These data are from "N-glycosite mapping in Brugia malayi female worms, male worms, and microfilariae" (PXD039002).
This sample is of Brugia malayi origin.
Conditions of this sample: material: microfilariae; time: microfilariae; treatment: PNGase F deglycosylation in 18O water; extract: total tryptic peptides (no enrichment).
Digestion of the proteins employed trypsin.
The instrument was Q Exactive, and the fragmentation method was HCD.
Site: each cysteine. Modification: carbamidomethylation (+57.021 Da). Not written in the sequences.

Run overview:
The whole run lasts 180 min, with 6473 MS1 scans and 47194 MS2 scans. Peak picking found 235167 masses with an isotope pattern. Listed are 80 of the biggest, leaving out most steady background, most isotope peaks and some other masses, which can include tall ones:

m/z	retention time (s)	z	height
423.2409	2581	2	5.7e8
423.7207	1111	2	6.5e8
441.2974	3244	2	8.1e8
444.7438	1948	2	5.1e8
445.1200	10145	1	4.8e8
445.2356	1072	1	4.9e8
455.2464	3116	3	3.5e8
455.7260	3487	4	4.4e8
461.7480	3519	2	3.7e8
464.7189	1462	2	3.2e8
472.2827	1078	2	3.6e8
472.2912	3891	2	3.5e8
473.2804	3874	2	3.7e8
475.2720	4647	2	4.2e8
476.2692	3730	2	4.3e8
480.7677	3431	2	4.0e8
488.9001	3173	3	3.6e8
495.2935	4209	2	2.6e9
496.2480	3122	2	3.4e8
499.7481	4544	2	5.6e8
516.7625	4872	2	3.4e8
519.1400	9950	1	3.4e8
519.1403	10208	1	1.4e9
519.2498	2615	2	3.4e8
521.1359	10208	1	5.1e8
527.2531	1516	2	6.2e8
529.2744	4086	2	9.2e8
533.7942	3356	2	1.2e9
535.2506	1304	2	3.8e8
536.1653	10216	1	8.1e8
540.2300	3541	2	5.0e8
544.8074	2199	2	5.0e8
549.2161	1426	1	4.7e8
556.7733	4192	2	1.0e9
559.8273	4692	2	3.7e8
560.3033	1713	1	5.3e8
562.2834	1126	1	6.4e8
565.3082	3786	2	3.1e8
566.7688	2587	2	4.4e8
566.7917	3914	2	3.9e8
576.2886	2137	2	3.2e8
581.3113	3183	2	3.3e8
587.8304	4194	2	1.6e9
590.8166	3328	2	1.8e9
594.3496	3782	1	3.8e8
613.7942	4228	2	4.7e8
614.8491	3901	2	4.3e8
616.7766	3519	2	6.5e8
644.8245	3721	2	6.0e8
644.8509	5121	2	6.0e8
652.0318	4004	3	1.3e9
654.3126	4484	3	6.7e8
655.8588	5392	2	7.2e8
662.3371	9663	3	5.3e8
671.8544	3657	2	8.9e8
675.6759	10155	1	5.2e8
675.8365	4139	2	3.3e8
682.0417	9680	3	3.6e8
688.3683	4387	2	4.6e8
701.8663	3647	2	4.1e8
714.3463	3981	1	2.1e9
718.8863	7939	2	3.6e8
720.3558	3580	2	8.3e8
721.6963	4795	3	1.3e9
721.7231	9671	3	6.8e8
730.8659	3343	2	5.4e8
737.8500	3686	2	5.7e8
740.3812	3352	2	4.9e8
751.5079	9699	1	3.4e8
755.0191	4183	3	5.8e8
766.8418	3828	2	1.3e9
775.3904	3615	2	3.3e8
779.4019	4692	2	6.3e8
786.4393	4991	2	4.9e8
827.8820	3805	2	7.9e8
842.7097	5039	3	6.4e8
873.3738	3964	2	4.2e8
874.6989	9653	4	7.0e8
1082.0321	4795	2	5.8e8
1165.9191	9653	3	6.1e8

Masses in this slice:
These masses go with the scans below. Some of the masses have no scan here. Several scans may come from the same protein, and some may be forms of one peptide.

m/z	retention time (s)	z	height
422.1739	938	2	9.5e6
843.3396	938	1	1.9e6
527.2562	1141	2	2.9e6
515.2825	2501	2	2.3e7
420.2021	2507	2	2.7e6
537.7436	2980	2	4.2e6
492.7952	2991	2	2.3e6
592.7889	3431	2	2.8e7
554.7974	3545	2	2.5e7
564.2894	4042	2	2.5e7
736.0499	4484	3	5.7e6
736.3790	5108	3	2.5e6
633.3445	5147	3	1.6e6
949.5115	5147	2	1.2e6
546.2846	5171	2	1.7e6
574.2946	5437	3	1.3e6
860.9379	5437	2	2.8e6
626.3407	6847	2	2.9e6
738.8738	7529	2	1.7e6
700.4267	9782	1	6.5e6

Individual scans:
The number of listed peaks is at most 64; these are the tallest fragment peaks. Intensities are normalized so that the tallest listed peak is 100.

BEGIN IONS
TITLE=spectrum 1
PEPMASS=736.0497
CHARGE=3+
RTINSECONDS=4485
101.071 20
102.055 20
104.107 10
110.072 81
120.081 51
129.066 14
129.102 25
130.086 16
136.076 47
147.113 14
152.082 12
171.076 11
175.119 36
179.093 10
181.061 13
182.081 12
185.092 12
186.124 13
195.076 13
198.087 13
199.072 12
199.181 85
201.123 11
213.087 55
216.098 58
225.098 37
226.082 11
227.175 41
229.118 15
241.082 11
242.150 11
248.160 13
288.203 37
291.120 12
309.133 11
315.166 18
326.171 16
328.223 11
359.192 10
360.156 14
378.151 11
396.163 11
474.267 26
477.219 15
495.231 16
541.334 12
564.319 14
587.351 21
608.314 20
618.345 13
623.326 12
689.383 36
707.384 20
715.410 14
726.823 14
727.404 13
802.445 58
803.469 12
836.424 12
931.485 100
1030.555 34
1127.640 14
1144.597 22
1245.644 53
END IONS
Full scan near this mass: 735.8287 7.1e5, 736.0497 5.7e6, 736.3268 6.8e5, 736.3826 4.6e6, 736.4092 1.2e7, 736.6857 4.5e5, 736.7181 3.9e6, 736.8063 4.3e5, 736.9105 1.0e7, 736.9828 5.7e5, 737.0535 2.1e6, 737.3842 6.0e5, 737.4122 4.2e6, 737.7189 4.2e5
Match: NGHSVLVEENPDIIALQETK
Chance of being right: 99%
Fragment annotation: 101.071 = imm. Q, 102.055 = imm. E, 110.072 = imm. H, 129.102 = y1-H2O, 130.086 = y1-NH3, 147.113 = y1, 248.160 = y2, 291.120 = b3-H2O, 309.133 = b3, 326.171 = PDI internal, 359.192 = y3-H2O, 378.151 = b4-H2O, 396.163 = b4, 477.219 = b5-H2O, 495.231 = b5, 564.319 = y10^2, 608.314 = b6, 618.345 = y5, 689.383 = y6, 707.384 = b7, 836.424 = b8, 1127.640 = y10

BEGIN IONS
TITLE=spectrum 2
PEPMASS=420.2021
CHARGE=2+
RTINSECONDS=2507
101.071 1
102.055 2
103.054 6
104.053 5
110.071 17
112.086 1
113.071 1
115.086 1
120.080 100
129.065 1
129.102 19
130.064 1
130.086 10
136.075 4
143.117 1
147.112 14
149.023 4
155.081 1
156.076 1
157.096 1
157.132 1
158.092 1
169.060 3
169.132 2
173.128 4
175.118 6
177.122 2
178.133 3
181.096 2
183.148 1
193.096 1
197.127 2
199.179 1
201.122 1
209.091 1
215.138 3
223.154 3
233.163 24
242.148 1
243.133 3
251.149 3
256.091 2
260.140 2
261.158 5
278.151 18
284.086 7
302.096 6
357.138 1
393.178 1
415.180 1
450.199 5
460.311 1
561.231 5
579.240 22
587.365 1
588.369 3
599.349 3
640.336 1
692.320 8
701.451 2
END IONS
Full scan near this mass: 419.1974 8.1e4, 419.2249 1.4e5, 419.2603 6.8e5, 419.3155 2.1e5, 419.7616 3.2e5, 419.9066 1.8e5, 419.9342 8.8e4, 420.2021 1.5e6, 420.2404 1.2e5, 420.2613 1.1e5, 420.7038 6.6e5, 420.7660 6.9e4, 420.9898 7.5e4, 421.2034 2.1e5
Match: FLEGDMK
Chance of being right: 99%
Fragment annotation: 102.055 = imm. E, 104.053 = imm. M, 120.080 = imm. F, 129.102 = y1-H2O, 130.086 = y1-NH3, 147.112 = y1, 215.138 = LE-CO internal, 233.163 = a2, 243.133 = LE internal, 260.140 = y2-H2O, 261.158 = b2, 278.151 = y2, 284.086 = EGD-H2O internal, 302.096 = EGD internal, 393.178 = y3, 415.180 = LEGD internal, 450.199 = y4, 561.231 = y5-H2O, 579.240 = y5, 692.320 = y6

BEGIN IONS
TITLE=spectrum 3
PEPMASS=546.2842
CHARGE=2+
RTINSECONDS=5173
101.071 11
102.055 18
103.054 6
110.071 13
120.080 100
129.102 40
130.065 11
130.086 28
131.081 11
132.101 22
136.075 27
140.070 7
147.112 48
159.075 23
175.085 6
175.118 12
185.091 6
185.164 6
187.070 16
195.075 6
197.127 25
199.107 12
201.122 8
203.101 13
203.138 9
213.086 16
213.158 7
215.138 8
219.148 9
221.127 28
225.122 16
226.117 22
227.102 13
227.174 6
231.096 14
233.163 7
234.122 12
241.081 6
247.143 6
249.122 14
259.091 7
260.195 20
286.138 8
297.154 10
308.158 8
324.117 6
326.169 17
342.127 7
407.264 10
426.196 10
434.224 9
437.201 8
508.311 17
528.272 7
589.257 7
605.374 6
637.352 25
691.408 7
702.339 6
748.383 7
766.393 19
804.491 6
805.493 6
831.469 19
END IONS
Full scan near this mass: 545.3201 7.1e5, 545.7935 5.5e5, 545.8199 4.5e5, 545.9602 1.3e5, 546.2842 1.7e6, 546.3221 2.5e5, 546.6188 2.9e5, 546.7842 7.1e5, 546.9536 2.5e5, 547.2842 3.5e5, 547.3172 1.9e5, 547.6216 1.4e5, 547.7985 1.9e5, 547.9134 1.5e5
Match: (pyro)-QLTEETFLK
Chance of being right: 99%
Fragment annotation: 101.071 = imm. Q, 102.055 = imm. E, 120.080 = imm. F, 129.102 = y1-H2O, 130.086 = y1-NH3, 147.112 = y1, 197.127 = a2, 225.122 = b2, 260.195 = y2, 308.158 = b3-H2O, 326.169 = b3, 407.264 = y3, 434.224 = y7^2, 437.201 = b4-H2O, 508.311 = y4, 637.352 = y5, 748.383 = y6-H2O, 766.393 = y6

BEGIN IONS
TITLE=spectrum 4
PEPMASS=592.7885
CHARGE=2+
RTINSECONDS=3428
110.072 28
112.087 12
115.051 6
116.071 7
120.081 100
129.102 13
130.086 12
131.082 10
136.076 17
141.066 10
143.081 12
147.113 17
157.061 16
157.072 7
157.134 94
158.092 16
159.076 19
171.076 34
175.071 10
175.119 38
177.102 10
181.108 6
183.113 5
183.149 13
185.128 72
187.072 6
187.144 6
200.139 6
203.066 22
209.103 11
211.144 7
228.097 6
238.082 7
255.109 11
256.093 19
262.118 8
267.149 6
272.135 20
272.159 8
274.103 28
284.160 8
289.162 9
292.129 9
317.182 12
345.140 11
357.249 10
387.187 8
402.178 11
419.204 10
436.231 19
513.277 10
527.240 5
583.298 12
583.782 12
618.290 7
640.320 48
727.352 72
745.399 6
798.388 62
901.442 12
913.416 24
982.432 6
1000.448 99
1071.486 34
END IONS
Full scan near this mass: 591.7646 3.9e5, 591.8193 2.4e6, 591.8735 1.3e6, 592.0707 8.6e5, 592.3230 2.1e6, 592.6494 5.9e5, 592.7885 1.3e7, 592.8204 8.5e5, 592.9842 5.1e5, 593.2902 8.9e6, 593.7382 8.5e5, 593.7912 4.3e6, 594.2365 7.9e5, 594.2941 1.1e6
Match: IASDASGFFNR
Chance of being right: 99%
Fragment annotation: 112.087 = imm. R-NH3, 120.081 = imm. F, 131.082 = AS-CO internal, 141.066 = AS-H2O internal, 157.134 = a2, 158.092 = y1-NH3, 159.076 = AS internal, 175.071 = SD-CO internal, 175.119 = y1, 185.128 = b2, 187.072 = DA internal, 203.066 = SD internal, 256.093 = ASD-H2O internal, 262.118 = FN internal, 272.135 = y2-NH3, 272.159 = b3, 274.103 = ASD internal, 289.162 = y2, 292.129 = SGF internal, 345.140 = ASDA internal, 387.187 = b4, 419.204 = y3-NH3, 436.231 = y3, 583.298 = y4, 583.782 = precursor-H2O^2, 640.320 = y5, 727.352 = y6, 798.388 = y7, 913.416 = y8, 982.432 = y9-H2O, 1000.448 = y9, 1071.486 = y10

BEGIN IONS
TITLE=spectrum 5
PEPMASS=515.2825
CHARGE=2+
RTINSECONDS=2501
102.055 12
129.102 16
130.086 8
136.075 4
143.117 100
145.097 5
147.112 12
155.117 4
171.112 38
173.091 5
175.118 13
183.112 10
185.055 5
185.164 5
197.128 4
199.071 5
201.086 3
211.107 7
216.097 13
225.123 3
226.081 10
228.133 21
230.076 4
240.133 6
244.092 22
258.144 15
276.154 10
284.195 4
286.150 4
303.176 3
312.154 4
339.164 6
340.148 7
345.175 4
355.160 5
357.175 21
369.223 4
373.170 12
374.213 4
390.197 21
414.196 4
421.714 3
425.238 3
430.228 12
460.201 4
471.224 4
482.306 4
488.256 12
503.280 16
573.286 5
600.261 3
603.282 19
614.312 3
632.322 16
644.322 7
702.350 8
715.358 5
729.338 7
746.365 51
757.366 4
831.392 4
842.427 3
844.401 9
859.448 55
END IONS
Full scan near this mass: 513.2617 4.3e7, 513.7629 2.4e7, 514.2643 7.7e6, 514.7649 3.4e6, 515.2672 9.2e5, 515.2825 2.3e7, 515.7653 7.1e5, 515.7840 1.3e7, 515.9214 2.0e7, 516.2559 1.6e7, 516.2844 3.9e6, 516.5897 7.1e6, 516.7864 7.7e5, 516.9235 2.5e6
Match: AVINELNEK
Chance of being right: 99%
Fragment annotation: 102.055 = imm. E, 129.102 = y1-H2O, 130.086 = y1-NH3, 143.117 = a2, 147.112 = y1, 171.112 = b2, 216.097 = NE-CO internal, 226.081 = NE-H2O internal, 228.133 = IN internal, 244.092 = NE internal, 258.144 = y2-H2O, 276.154 = y2, 284.195 = b3, 339.164 = INE-H2O internal, 357.175 = INE internal, 373.170 = y3-NH3, 390.197 = y3, 421.714 = y7-NH3^2, 430.228 = y7^2, 503.280 = y4, 614.312 = y5-H2O, 632.322 = y5, 729.338 = y6-NH3, 746.365 = y6, 842.427 = y7-NH3, 859.448 = y7
Probable co-eluting peptide: KTDDIAAEVDNAQR (3+), giving 175.118 = y1, 303.176 = y2, 345.175 = b3, 374.213 = y3, 460.201 = b4, 488.256 = y4, 573.286 = b5, 603.282 = y5, 644.322 = b6, 702.350 = y6, 715.358 = b7, 831.392 = y7, 844.401 = b8

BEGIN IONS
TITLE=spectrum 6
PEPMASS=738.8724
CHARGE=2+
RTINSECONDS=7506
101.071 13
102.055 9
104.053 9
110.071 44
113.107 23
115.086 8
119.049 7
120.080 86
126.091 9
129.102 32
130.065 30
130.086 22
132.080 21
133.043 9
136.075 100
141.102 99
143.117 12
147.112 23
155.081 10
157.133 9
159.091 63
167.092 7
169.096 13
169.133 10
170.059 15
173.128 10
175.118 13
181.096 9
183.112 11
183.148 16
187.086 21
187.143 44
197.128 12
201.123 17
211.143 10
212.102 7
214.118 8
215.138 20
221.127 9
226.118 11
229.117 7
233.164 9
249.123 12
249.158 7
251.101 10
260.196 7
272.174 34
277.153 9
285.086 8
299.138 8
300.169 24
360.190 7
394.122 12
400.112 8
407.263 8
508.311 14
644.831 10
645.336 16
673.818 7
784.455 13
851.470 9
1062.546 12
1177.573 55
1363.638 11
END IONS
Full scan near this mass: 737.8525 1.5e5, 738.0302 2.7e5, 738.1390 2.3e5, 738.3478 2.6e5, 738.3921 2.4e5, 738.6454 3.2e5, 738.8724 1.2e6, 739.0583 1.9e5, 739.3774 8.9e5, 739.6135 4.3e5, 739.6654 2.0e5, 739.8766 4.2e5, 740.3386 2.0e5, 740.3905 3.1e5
Match: IWDDYYLTFIK
Chance of being right: 99%
Fragment annotation: 120.080 = imm. F, 129.102 = y1-H2O, 130.086 = y1-NH3, 136.075 = imm. Y, 147.112 = y1, 159.091 = imm. W, 260.196 = y2, 272.174 = a2, 300.169 = b2, 394.122 = DDY internal, 407.263 = y3, 508.311 = y4, 673.818 = y10-NH3^2, 784.455 = y6, 1062.546 = y8, 1177.573 = y9, 1363.638 = y10

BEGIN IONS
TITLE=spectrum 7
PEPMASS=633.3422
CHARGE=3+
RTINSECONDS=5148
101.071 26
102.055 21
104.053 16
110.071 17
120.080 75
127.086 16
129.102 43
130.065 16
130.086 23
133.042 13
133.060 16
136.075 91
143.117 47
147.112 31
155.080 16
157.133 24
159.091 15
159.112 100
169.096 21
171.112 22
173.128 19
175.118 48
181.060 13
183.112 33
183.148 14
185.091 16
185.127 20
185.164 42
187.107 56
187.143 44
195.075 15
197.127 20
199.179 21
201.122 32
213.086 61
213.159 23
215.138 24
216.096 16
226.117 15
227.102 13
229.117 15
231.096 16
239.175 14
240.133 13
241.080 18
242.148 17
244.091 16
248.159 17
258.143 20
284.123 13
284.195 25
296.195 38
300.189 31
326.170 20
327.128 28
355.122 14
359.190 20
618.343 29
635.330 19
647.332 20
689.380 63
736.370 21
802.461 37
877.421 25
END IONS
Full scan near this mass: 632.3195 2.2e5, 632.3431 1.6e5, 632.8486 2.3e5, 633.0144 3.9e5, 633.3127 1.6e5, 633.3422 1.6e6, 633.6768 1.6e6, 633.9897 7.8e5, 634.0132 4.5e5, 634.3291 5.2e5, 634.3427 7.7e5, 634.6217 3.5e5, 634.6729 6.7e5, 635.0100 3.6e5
Against scan 1, this peptide measures about 308.12 Da lighter. Shared peaks include that scan's y1, y2, y5 and y6. Moved by the same mass: scan 1's b5 to 187.107 (b2 here), b6 to 300.189 (b3 here).
Match: SVLVEENPDIIALQETK
Chance of being right: 90%
Fragment annotation: 101.071 = imm. Q, 102.055 = imm. E, 129.102 = y1-H2O, 130.086 = y1-NH3, 147.112 = y1, 159.112 = a2, 169.096 = b2-H2O, 187.107 = b2, 248.159 = y2, 300.189 = b3, 326.170 = PDI internal, 327.128 = NPD internal, 359.190 = y3-H2O, 618.343 = y5, 689.380 = y6, 802.461 = y7

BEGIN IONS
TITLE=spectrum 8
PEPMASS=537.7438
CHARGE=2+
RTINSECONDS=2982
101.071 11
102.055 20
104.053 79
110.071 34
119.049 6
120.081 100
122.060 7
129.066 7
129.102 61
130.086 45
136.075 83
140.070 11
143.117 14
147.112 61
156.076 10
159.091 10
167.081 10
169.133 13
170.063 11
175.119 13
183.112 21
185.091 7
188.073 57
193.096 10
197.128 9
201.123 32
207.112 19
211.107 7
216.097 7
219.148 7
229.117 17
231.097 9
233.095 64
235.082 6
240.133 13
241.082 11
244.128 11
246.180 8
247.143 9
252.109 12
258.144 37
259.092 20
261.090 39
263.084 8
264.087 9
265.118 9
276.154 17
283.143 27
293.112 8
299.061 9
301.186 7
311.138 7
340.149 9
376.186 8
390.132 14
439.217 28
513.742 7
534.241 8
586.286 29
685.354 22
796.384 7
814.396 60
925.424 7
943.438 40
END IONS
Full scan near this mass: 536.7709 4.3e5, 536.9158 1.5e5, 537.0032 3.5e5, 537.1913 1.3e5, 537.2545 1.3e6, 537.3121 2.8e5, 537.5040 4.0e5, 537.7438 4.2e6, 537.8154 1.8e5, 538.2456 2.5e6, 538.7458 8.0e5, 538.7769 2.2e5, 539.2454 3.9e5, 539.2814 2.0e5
Match: MEEVFYEK
Chance of being right: 99%
Fragment annotation: 102.055 = imm. E, 104.053 = imm. M, 120.081 = imm. F, 129.102 = y1-H2O, 130.086 = y1-NH3, 136.075 = imm. Y, 147.112 = y1, 201.123 = EV-CO internal, 211.107 = EV-H2O internal, 219.148 = VF-CO internal, 229.117 = EV internal, 231.097 = EE-CO internal, 233.095 = a2, 241.082 = EE-H2O internal, 247.143 = VF internal, 258.144 = y2-H2O, 259.092 = EE internal, 261.090 = b2, 265.118 = YE-CO internal, 276.154 = y2, 283.143 = FY-CO internal, 293.112 = YE internal, 311.138 = FY internal, 376.186 = EVF internal, 390.132 = b3, 439.217 = y3, 586.286 = y4, 685.354 = y5, 796.384 = y6-H2O, 814.396 = y6, 925.424 = y7-H2O, 943.438 = y7

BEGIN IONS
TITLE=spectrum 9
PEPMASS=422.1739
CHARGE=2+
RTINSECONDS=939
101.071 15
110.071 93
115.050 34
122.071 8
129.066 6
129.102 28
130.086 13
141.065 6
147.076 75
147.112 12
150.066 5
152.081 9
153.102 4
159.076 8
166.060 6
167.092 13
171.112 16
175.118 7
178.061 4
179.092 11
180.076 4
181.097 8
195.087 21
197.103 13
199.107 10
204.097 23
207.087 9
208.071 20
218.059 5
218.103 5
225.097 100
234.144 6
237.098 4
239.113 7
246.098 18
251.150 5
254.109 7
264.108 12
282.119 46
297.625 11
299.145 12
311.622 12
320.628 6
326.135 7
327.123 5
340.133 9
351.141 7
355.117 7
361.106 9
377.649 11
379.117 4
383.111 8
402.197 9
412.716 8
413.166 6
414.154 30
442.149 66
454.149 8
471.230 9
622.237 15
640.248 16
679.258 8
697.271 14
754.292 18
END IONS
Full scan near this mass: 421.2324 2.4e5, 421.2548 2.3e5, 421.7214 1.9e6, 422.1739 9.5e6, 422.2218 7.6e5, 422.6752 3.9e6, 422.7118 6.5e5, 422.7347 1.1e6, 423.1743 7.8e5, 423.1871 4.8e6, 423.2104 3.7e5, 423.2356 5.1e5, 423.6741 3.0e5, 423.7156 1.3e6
Match: SHGCPTGGA
Chance of being right: 99%
Fragment annotation: 110.071 = imm. H, 115.050 = GG internal, 129.066 = y2-H2O, 141.065 = TG-H2O internal, 147.076 = y2, 159.076 = TG internal, 167.092 = HG-CO internal, 171.112 = PT-CO internal, 181.097 = PT-H2O internal, 195.087 = HG internal, 197.103 = a2, 199.107 = PT internal, 204.097 = y3, 207.087 = b2-H2O, 218.059 = GC internal, 225.097 = b2, 264.108 = b3-H2O, 282.119 = b3, 311.622 = b6-H2O^2, 320.628 = b6^2, 340.133 = b7-H2O^2, 355.117 = HGC internal, 377.649 = b8^2, 402.197 = y5, 413.166 = precursor-H2O^2, 414.154 = a4, 442.149 = b4, 622.237 = b6-H2O, 640.248 = b6, 679.258 = b7-H2O, 697.271 = b7, 754.292 = b8

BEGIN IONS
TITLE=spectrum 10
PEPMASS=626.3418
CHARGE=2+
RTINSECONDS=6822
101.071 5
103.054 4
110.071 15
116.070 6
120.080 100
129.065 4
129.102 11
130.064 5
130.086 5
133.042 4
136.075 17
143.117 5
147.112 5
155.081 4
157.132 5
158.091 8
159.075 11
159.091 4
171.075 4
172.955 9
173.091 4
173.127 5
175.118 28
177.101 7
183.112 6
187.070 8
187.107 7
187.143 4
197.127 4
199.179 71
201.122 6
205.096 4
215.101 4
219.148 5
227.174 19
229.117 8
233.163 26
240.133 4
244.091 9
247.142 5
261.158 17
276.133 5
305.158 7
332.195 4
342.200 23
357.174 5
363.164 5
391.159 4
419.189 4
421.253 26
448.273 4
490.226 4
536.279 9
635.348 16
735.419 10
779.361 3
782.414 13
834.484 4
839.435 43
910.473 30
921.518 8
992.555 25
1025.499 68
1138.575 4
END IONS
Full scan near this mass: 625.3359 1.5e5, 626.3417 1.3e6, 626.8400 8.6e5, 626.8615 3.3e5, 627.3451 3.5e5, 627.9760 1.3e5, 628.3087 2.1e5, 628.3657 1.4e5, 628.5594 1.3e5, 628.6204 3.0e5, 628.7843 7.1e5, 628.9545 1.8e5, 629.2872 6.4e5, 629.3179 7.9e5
Match: LLDAGFVDVFR
Chance of being right: 99%
Fragment annotation: 101.071 = AG-CO internal, 120.080 = imm. F, 129.065 = AG internal, 158.091 = y1-NH3, 159.075 = DA-CO internal, 175.118 = y1, 177.101 = GF-CO internal, 187.070 = DA internal, 187.107 = VD-CO internal, 199.179 = a2, 201.122 = LD-CO internal, 205.096 = GF internal, 215.101 = VD internal, 219.148 = FV-CO internal, 227.174 = b2, 229.117 = LD internal, 244.091 = DAG internal, 247.142 = FV internal, 276.133 = AGF internal, 305.158 = y2-NH3, 342.200 = b3, 357.174 = LDAG internal, 391.159 = DAGF internal, 419.189 = GFVD internal, 421.253 = y3, 536.279 = y4, 635.348 = y5, 782.414 = y6, 839.435 = y7, 910.473 = y8, 1025.499 = y9, 1138.575 = y10

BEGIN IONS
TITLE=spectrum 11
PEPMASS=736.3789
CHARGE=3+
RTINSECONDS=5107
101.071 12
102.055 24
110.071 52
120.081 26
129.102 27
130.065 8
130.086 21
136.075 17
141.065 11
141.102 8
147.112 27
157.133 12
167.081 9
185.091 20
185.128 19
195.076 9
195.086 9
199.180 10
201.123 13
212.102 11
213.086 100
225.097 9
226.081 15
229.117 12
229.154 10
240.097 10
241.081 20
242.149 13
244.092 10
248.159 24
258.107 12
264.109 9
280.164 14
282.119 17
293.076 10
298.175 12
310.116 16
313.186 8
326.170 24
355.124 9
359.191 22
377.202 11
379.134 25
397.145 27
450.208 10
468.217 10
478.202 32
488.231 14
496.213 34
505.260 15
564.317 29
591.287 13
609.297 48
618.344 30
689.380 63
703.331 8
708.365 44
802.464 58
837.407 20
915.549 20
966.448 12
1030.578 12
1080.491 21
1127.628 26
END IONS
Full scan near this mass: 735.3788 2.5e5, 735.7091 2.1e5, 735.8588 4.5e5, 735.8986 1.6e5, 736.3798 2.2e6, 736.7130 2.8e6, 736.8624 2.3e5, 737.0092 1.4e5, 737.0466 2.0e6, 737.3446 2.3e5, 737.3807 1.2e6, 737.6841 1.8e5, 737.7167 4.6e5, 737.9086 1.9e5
Relative to scan 1, the neutral mass is about 0.99 Da heavier. The peaks in common include scan 1's y1, y2, y5, y6, y10 and y10^2. Shifted by that mass: scan 1's b3 to 310.116, b4 to 397.145, b5 to 496.213, b6 to 609.297, b7 to 708.365.
Match: N(deam)GHSVLVEENPDIIALQETK
Chance of being right: 98%
Fragment annotation: 101.071 = imm. Q, 102.055 = imm. E, 110.071 = imm. H, 129.102 = y1-H2O, 130.086 = y1-NH3, 147.112 = y1, 157.133 = IA-CO internal, 185.091 = PD-CO internal, 185.128 = IA internal, 195.086 = GH internal, 201.123 = VE-CO internal, 212.102 = NP internal, 213.086 = PD internal, 225.097 = HS internal, 226.081 = EN-H2O internal, 229.117 = VE internal, 240.097 = b5-NH3^2, 242.149 = LQ internal, 244.092 = EN internal, 248.159 = y2, 258.107 = QE internal, 282.119 = a3, 310.116 = b3, 313.186 = ALQ internal, 326.170 = PDI internal, 359.191 = y3-H2O, 377.202 = y3, 379.134 = b4-H2O, 397.145 = b4, 468.217 = a5, 478.202 = b5-H2O, 488.231 = y4-NH3, 496.213 = b5, 505.260 = y4, 564.317 = y10^2, 591.287 = b6-H2O, 609.297 = b6, 618.344 = y5, 689.380 = y6, 703.331 = b13^2, 708.365 = b7, 802.464 = y7, 837.407 = b8, 915.549 = y8, 966.448 = b9, 1030.578 = y9, 1080.491 = b10, 1127.628 = y10

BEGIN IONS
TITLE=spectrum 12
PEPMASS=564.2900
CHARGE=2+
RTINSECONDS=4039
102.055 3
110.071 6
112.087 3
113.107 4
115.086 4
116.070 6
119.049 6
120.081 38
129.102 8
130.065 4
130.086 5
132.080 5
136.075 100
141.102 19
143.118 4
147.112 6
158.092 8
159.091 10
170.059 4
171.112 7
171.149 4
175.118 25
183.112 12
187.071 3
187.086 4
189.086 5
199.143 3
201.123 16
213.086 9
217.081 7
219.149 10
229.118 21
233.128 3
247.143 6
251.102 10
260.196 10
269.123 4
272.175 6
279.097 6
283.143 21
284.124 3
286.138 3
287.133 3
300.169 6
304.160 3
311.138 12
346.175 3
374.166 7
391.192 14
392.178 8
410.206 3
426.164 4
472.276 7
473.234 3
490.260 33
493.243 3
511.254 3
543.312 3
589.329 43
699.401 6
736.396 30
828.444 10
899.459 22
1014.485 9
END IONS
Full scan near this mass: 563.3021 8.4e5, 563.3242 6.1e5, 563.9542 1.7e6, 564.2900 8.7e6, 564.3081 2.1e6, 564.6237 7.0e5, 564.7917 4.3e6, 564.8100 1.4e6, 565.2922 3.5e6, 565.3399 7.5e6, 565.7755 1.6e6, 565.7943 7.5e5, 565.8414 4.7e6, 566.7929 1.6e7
Match: LDYFVVSER
Chance of being right: 99%
Fragment annotation: 102.055 = imm. E, 112.087 = imm. R-NH3, 120.081 = imm. F, 136.075 = imm. Y, 158.092 = y1-NH3, 171.149 = VV-CO internal, 175.118 = y1, 189.086 = SE-CO internal, 199.143 = VV internal, 201.123 = a2, 217.081 = SE internal, 219.149 = FV-CO internal, 229.118 = b2, 247.143 = FV internal, 251.102 = DY-CO internal, 279.097 = DY internal, 283.143 = YF-CO internal, 287.133 = y2-NH3, 304.160 = y2, 311.138 = YF internal, 374.166 = b3-H2O, 391.192 = y3, 392.178 = b3, 410.206 = YFV internal, 426.164 = DYF internal, 473.234 = y4-NH3, 490.260 = y4, 589.329 = y5, 736.396 = y6, 899.459 = y7, 1014.485 = y8

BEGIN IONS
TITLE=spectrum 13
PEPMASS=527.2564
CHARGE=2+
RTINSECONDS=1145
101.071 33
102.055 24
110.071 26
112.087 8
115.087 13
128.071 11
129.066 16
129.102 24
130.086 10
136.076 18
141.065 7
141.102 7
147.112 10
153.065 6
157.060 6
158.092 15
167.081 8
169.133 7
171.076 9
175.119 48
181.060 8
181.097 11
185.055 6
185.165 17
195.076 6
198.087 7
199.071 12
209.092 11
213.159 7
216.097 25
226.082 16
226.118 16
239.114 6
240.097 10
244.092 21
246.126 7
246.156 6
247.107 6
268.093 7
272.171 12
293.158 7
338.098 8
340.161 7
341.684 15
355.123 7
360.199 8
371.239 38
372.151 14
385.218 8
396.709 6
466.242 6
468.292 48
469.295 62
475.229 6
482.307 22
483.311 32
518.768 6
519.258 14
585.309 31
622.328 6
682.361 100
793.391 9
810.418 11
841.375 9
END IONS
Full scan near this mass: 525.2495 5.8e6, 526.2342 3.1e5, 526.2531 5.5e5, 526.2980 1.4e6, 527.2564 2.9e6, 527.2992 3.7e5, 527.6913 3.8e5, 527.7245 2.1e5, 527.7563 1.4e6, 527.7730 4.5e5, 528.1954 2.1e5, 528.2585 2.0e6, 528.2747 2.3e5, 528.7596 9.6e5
Match: NEQPPQNAR
Chance of being right: 99%
Fragment annotation: 101.071 = imm. Q, 102.055 = imm. E, 112.087 = imm. R-NH3, 158.092 = y1-NH3, 175.119 = y1, 216.097 = a2, 226.082 = b2-H2O, 244.092 = b2, 246.156 = y2, 293.158 = y5^2, 340.161 = PQN internal, 341.684 = y6^2, 355.123 = b3-NH3, 360.199 = y3, 372.151 = b3, 585.309 = y5, 682.361 = y6, 793.391 = y7-NH3, 810.418 = y7

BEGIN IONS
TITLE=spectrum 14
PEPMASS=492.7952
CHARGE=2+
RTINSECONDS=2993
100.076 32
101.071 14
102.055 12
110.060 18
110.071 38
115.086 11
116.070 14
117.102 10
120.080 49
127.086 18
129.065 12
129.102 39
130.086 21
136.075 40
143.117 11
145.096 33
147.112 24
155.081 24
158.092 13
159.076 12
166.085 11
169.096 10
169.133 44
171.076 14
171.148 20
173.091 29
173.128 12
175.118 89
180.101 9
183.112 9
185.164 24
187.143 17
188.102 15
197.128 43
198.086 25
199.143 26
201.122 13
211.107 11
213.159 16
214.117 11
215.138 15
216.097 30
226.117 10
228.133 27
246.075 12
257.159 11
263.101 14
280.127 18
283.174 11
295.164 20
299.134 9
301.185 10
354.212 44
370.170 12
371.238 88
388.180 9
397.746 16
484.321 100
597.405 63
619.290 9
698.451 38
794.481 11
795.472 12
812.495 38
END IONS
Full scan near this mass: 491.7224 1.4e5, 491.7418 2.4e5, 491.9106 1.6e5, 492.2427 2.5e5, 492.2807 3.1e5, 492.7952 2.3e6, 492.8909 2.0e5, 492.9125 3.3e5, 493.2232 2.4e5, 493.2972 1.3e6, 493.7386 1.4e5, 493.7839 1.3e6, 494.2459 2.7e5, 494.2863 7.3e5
Match: ATNTLLPVR
Chance of being right: 99%
Fragment annotation: 145.096 = a2, 155.081 = b2-H2O, 158.092 = y1-NH3, 169.133 = PV-CO internal, 173.091 = b2, 175.118 = y1, 187.143 = TL-CO internal, 188.102 = TN-CO internal, 197.128 = PV internal, 198.086 = TN-H2O internal, 215.138 = TL internal, 216.097 = TN internal, 257.159 = y2-NH3, 354.212 = y3-NH3, 370.170 = b4-H2O, 371.238 = y3, 388.180 = b4, 397.746 = y7-H2O^2, 484.321 = y4, 597.405 = y5, 698.451 = y6, 794.481 = y7-H2O, 795.472 = y7-NH3, 812.495 = y7

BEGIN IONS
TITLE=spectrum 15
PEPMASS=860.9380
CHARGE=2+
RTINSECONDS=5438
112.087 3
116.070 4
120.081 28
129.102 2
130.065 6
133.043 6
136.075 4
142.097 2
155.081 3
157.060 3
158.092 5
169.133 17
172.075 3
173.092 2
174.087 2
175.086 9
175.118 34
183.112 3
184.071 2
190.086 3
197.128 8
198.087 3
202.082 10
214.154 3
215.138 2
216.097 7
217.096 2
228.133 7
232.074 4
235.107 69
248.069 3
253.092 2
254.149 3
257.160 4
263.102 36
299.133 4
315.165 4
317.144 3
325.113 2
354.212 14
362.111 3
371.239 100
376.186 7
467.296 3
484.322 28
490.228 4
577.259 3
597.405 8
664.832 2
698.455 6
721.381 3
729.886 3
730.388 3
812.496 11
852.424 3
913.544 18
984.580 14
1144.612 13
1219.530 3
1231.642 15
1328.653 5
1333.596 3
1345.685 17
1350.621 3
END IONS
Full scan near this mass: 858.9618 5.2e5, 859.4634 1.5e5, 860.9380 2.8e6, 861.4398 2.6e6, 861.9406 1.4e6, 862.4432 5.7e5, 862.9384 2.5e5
Relative to scan 14, the neutral mass is about 736.29 Da heavier. The peaks in common include that scan's y1, y3, y4, y5, y6 and y7.
Match: DFINSCATNTLLPVR
Chance of being right: 99%
Fragment annotation: 112.087 = imm. R-NH3, 120.081 = imm. F, 133.043 = imm. C(cam), 155.081 = AT-H2O internal, 158.092 = y1-NH3, 169.133 = PV-CO internal, 173.092 = AT internal, 174.087 = NS-CO internal, 175.118 = y1, 184.071 = NS-H2O internal, 197.128 = PV internal, 198.087 = TN-H2O internal, 202.082 = NS internal, 215.138 = TL internal, 216.097 = TN internal, 228.133 = IN internal, 232.074 = CA internal, 235.107 = a2, 248.069 = SC internal, 257.160 = y2-NH3, 263.102 = b2, 299.133 = TNT-H2O internal, 315.165 = INS internal, 317.144 = TNT internal, 354.212 = y3-NH3, 362.111 = NSC internal, 371.239 = y3, 376.186 = b3, 467.296 = y4-NH3, 484.322 = y4, 490.228 = b4, 577.259 = b5, 597.405 = y5, 664.832 = y12-NH3^2, 698.455 = y6, 721.381 = y13-NH3^2, 729.886 = y13^2, 730.388 = y13^2 13C, 812.496 = y7, 852.424 = precursor-NH3^2, 913.544 = y8, 984.580 = y9, 1144.612 = y10, 1219.530 = b11-H2O, 1231.642 = y11, 1328.653 = y12-NH3, 1333.596 = b12-NH3, 1345.685 = y12, 1350.621 = b12

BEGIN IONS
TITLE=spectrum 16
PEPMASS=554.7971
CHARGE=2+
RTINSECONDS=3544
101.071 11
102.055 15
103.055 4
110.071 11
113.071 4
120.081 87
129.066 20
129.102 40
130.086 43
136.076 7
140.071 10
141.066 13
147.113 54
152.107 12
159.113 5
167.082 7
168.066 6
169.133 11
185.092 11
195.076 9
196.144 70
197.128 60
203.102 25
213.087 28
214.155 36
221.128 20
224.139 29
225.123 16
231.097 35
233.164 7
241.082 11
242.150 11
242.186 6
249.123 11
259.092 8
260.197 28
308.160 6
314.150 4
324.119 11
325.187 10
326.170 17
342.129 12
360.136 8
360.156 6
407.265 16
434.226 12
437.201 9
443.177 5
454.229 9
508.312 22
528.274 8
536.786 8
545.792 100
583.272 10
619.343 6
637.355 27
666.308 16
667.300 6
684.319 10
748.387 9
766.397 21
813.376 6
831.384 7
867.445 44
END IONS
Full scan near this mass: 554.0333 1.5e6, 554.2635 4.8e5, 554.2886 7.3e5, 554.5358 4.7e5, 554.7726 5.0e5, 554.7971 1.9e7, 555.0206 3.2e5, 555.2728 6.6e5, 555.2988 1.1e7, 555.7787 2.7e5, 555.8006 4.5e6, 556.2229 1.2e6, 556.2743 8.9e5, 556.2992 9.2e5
Compared with scan 3, this peptide measures about 17.03 Da heavier. Recurring here: that scan's y1, y2, y3, y4, y5, y6 and y7^2. Moved by the same mass: scan 3's b2 to 242.150.
Match: QLTEETFLK
Chance of being right: 99%
Fragment annotation: 101.071 = a1, 102.055 = imm. E, 120.081 = imm. F, 129.102 = y1-H2O, 130.086 = y1-NH3, 147.113 = y1, 203.102 = TE-CO internal, 213.087 = TE-H2O internal, 214.155 = a2, 221.128 = TF-CO internal, 224.139 = b2-H2O, 225.123 = b2-NH3, 231.097 = TE internal, 241.082 = EE-H2O internal, 242.150 = b2, 242.186 = y2-H2O, 249.123 = TF internal, 259.092 = EE internal, 260.197 = y2, 325.187 = b3-H2O, 326.170 = b3-NH3, 407.265 = y3, 434.226 = y7^2, 454.229 = b4-H2O, 508.312 = y4, 545.792 = precursor-H2O^2, 583.272 = b5-H2O, 619.343 = y5-H2O, 637.355 = y5, 684.319 = b6-H2O, 748.387 = y6-H2O, 766.397 = y6, 831.384 = b7-H2O, 867.445 = y7

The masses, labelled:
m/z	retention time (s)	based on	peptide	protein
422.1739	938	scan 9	SHGCPTGGA	bma-ccg-1
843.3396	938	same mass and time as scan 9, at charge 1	SHGCPTGGA	bma-ccg-1
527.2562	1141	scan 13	NEQPPQNAR	bma-ccg-1
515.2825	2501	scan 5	AVINELNEK	bma-ccg-1
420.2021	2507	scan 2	FLEGDMK	Bma-erp-1
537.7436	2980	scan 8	MEEVFYEK	Bma-erp-1
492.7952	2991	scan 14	ATNTLLPVR	Bma-erp-1
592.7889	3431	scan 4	IASDASGFFNR	Bma-erp-1
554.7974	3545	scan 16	QLTEETFLK	Bma-erp-1
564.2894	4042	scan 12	LDYFVVSER	bma-exo-3
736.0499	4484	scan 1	NGHSVLVEENPDIIALQETK	bma-exo-3
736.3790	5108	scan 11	N(deam)GHSVLVEENPDIIALQETK	bma-exo-3
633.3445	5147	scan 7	SVLVEENPDIIALQETK	bma-exo-3
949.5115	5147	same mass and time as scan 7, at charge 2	SVLVEENPDIIALQETK	bma-exo-3
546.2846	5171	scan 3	(pyro)-QLTEETFLK	Bma-erp-1
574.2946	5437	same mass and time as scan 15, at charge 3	DFINSCATNTLLPVR	Bma-erp-1
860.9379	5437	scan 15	DFINSCATNTLLPVR	Bma-erp-1
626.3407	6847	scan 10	LLDAGFVDVFR	bma-exo-3
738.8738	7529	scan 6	IWDDYYLTFIK	bma-exo-3
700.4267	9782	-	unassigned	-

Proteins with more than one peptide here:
- Scans 1, 6, 7, 10, 11 and 12: 5 peptides of exodeoxyribonuclease III (bma-exo-3, A0A0I9N3J3). These scans cover residues 108-127, 215-225, 272-282 and 310-318 of its 346 residues.
- Scans 2, 3, 4, 8, 14, 15 and 16: 6 peptides of BMA-ERP-1, isoform f (Bma-erp-1, A0A0J9XVG2). These scans cover residues 94-104, 107-115, 158-165, 217-231 and 233-239 of its 338 residues.
- Scans 5, 9 and 13: 3 peptides of BMA-CCG-1, isoform a (bma-ccg-1, A0A0K0JR01). These scans cover residues 151-159, 172-180 and 226-234 of its 234 residues.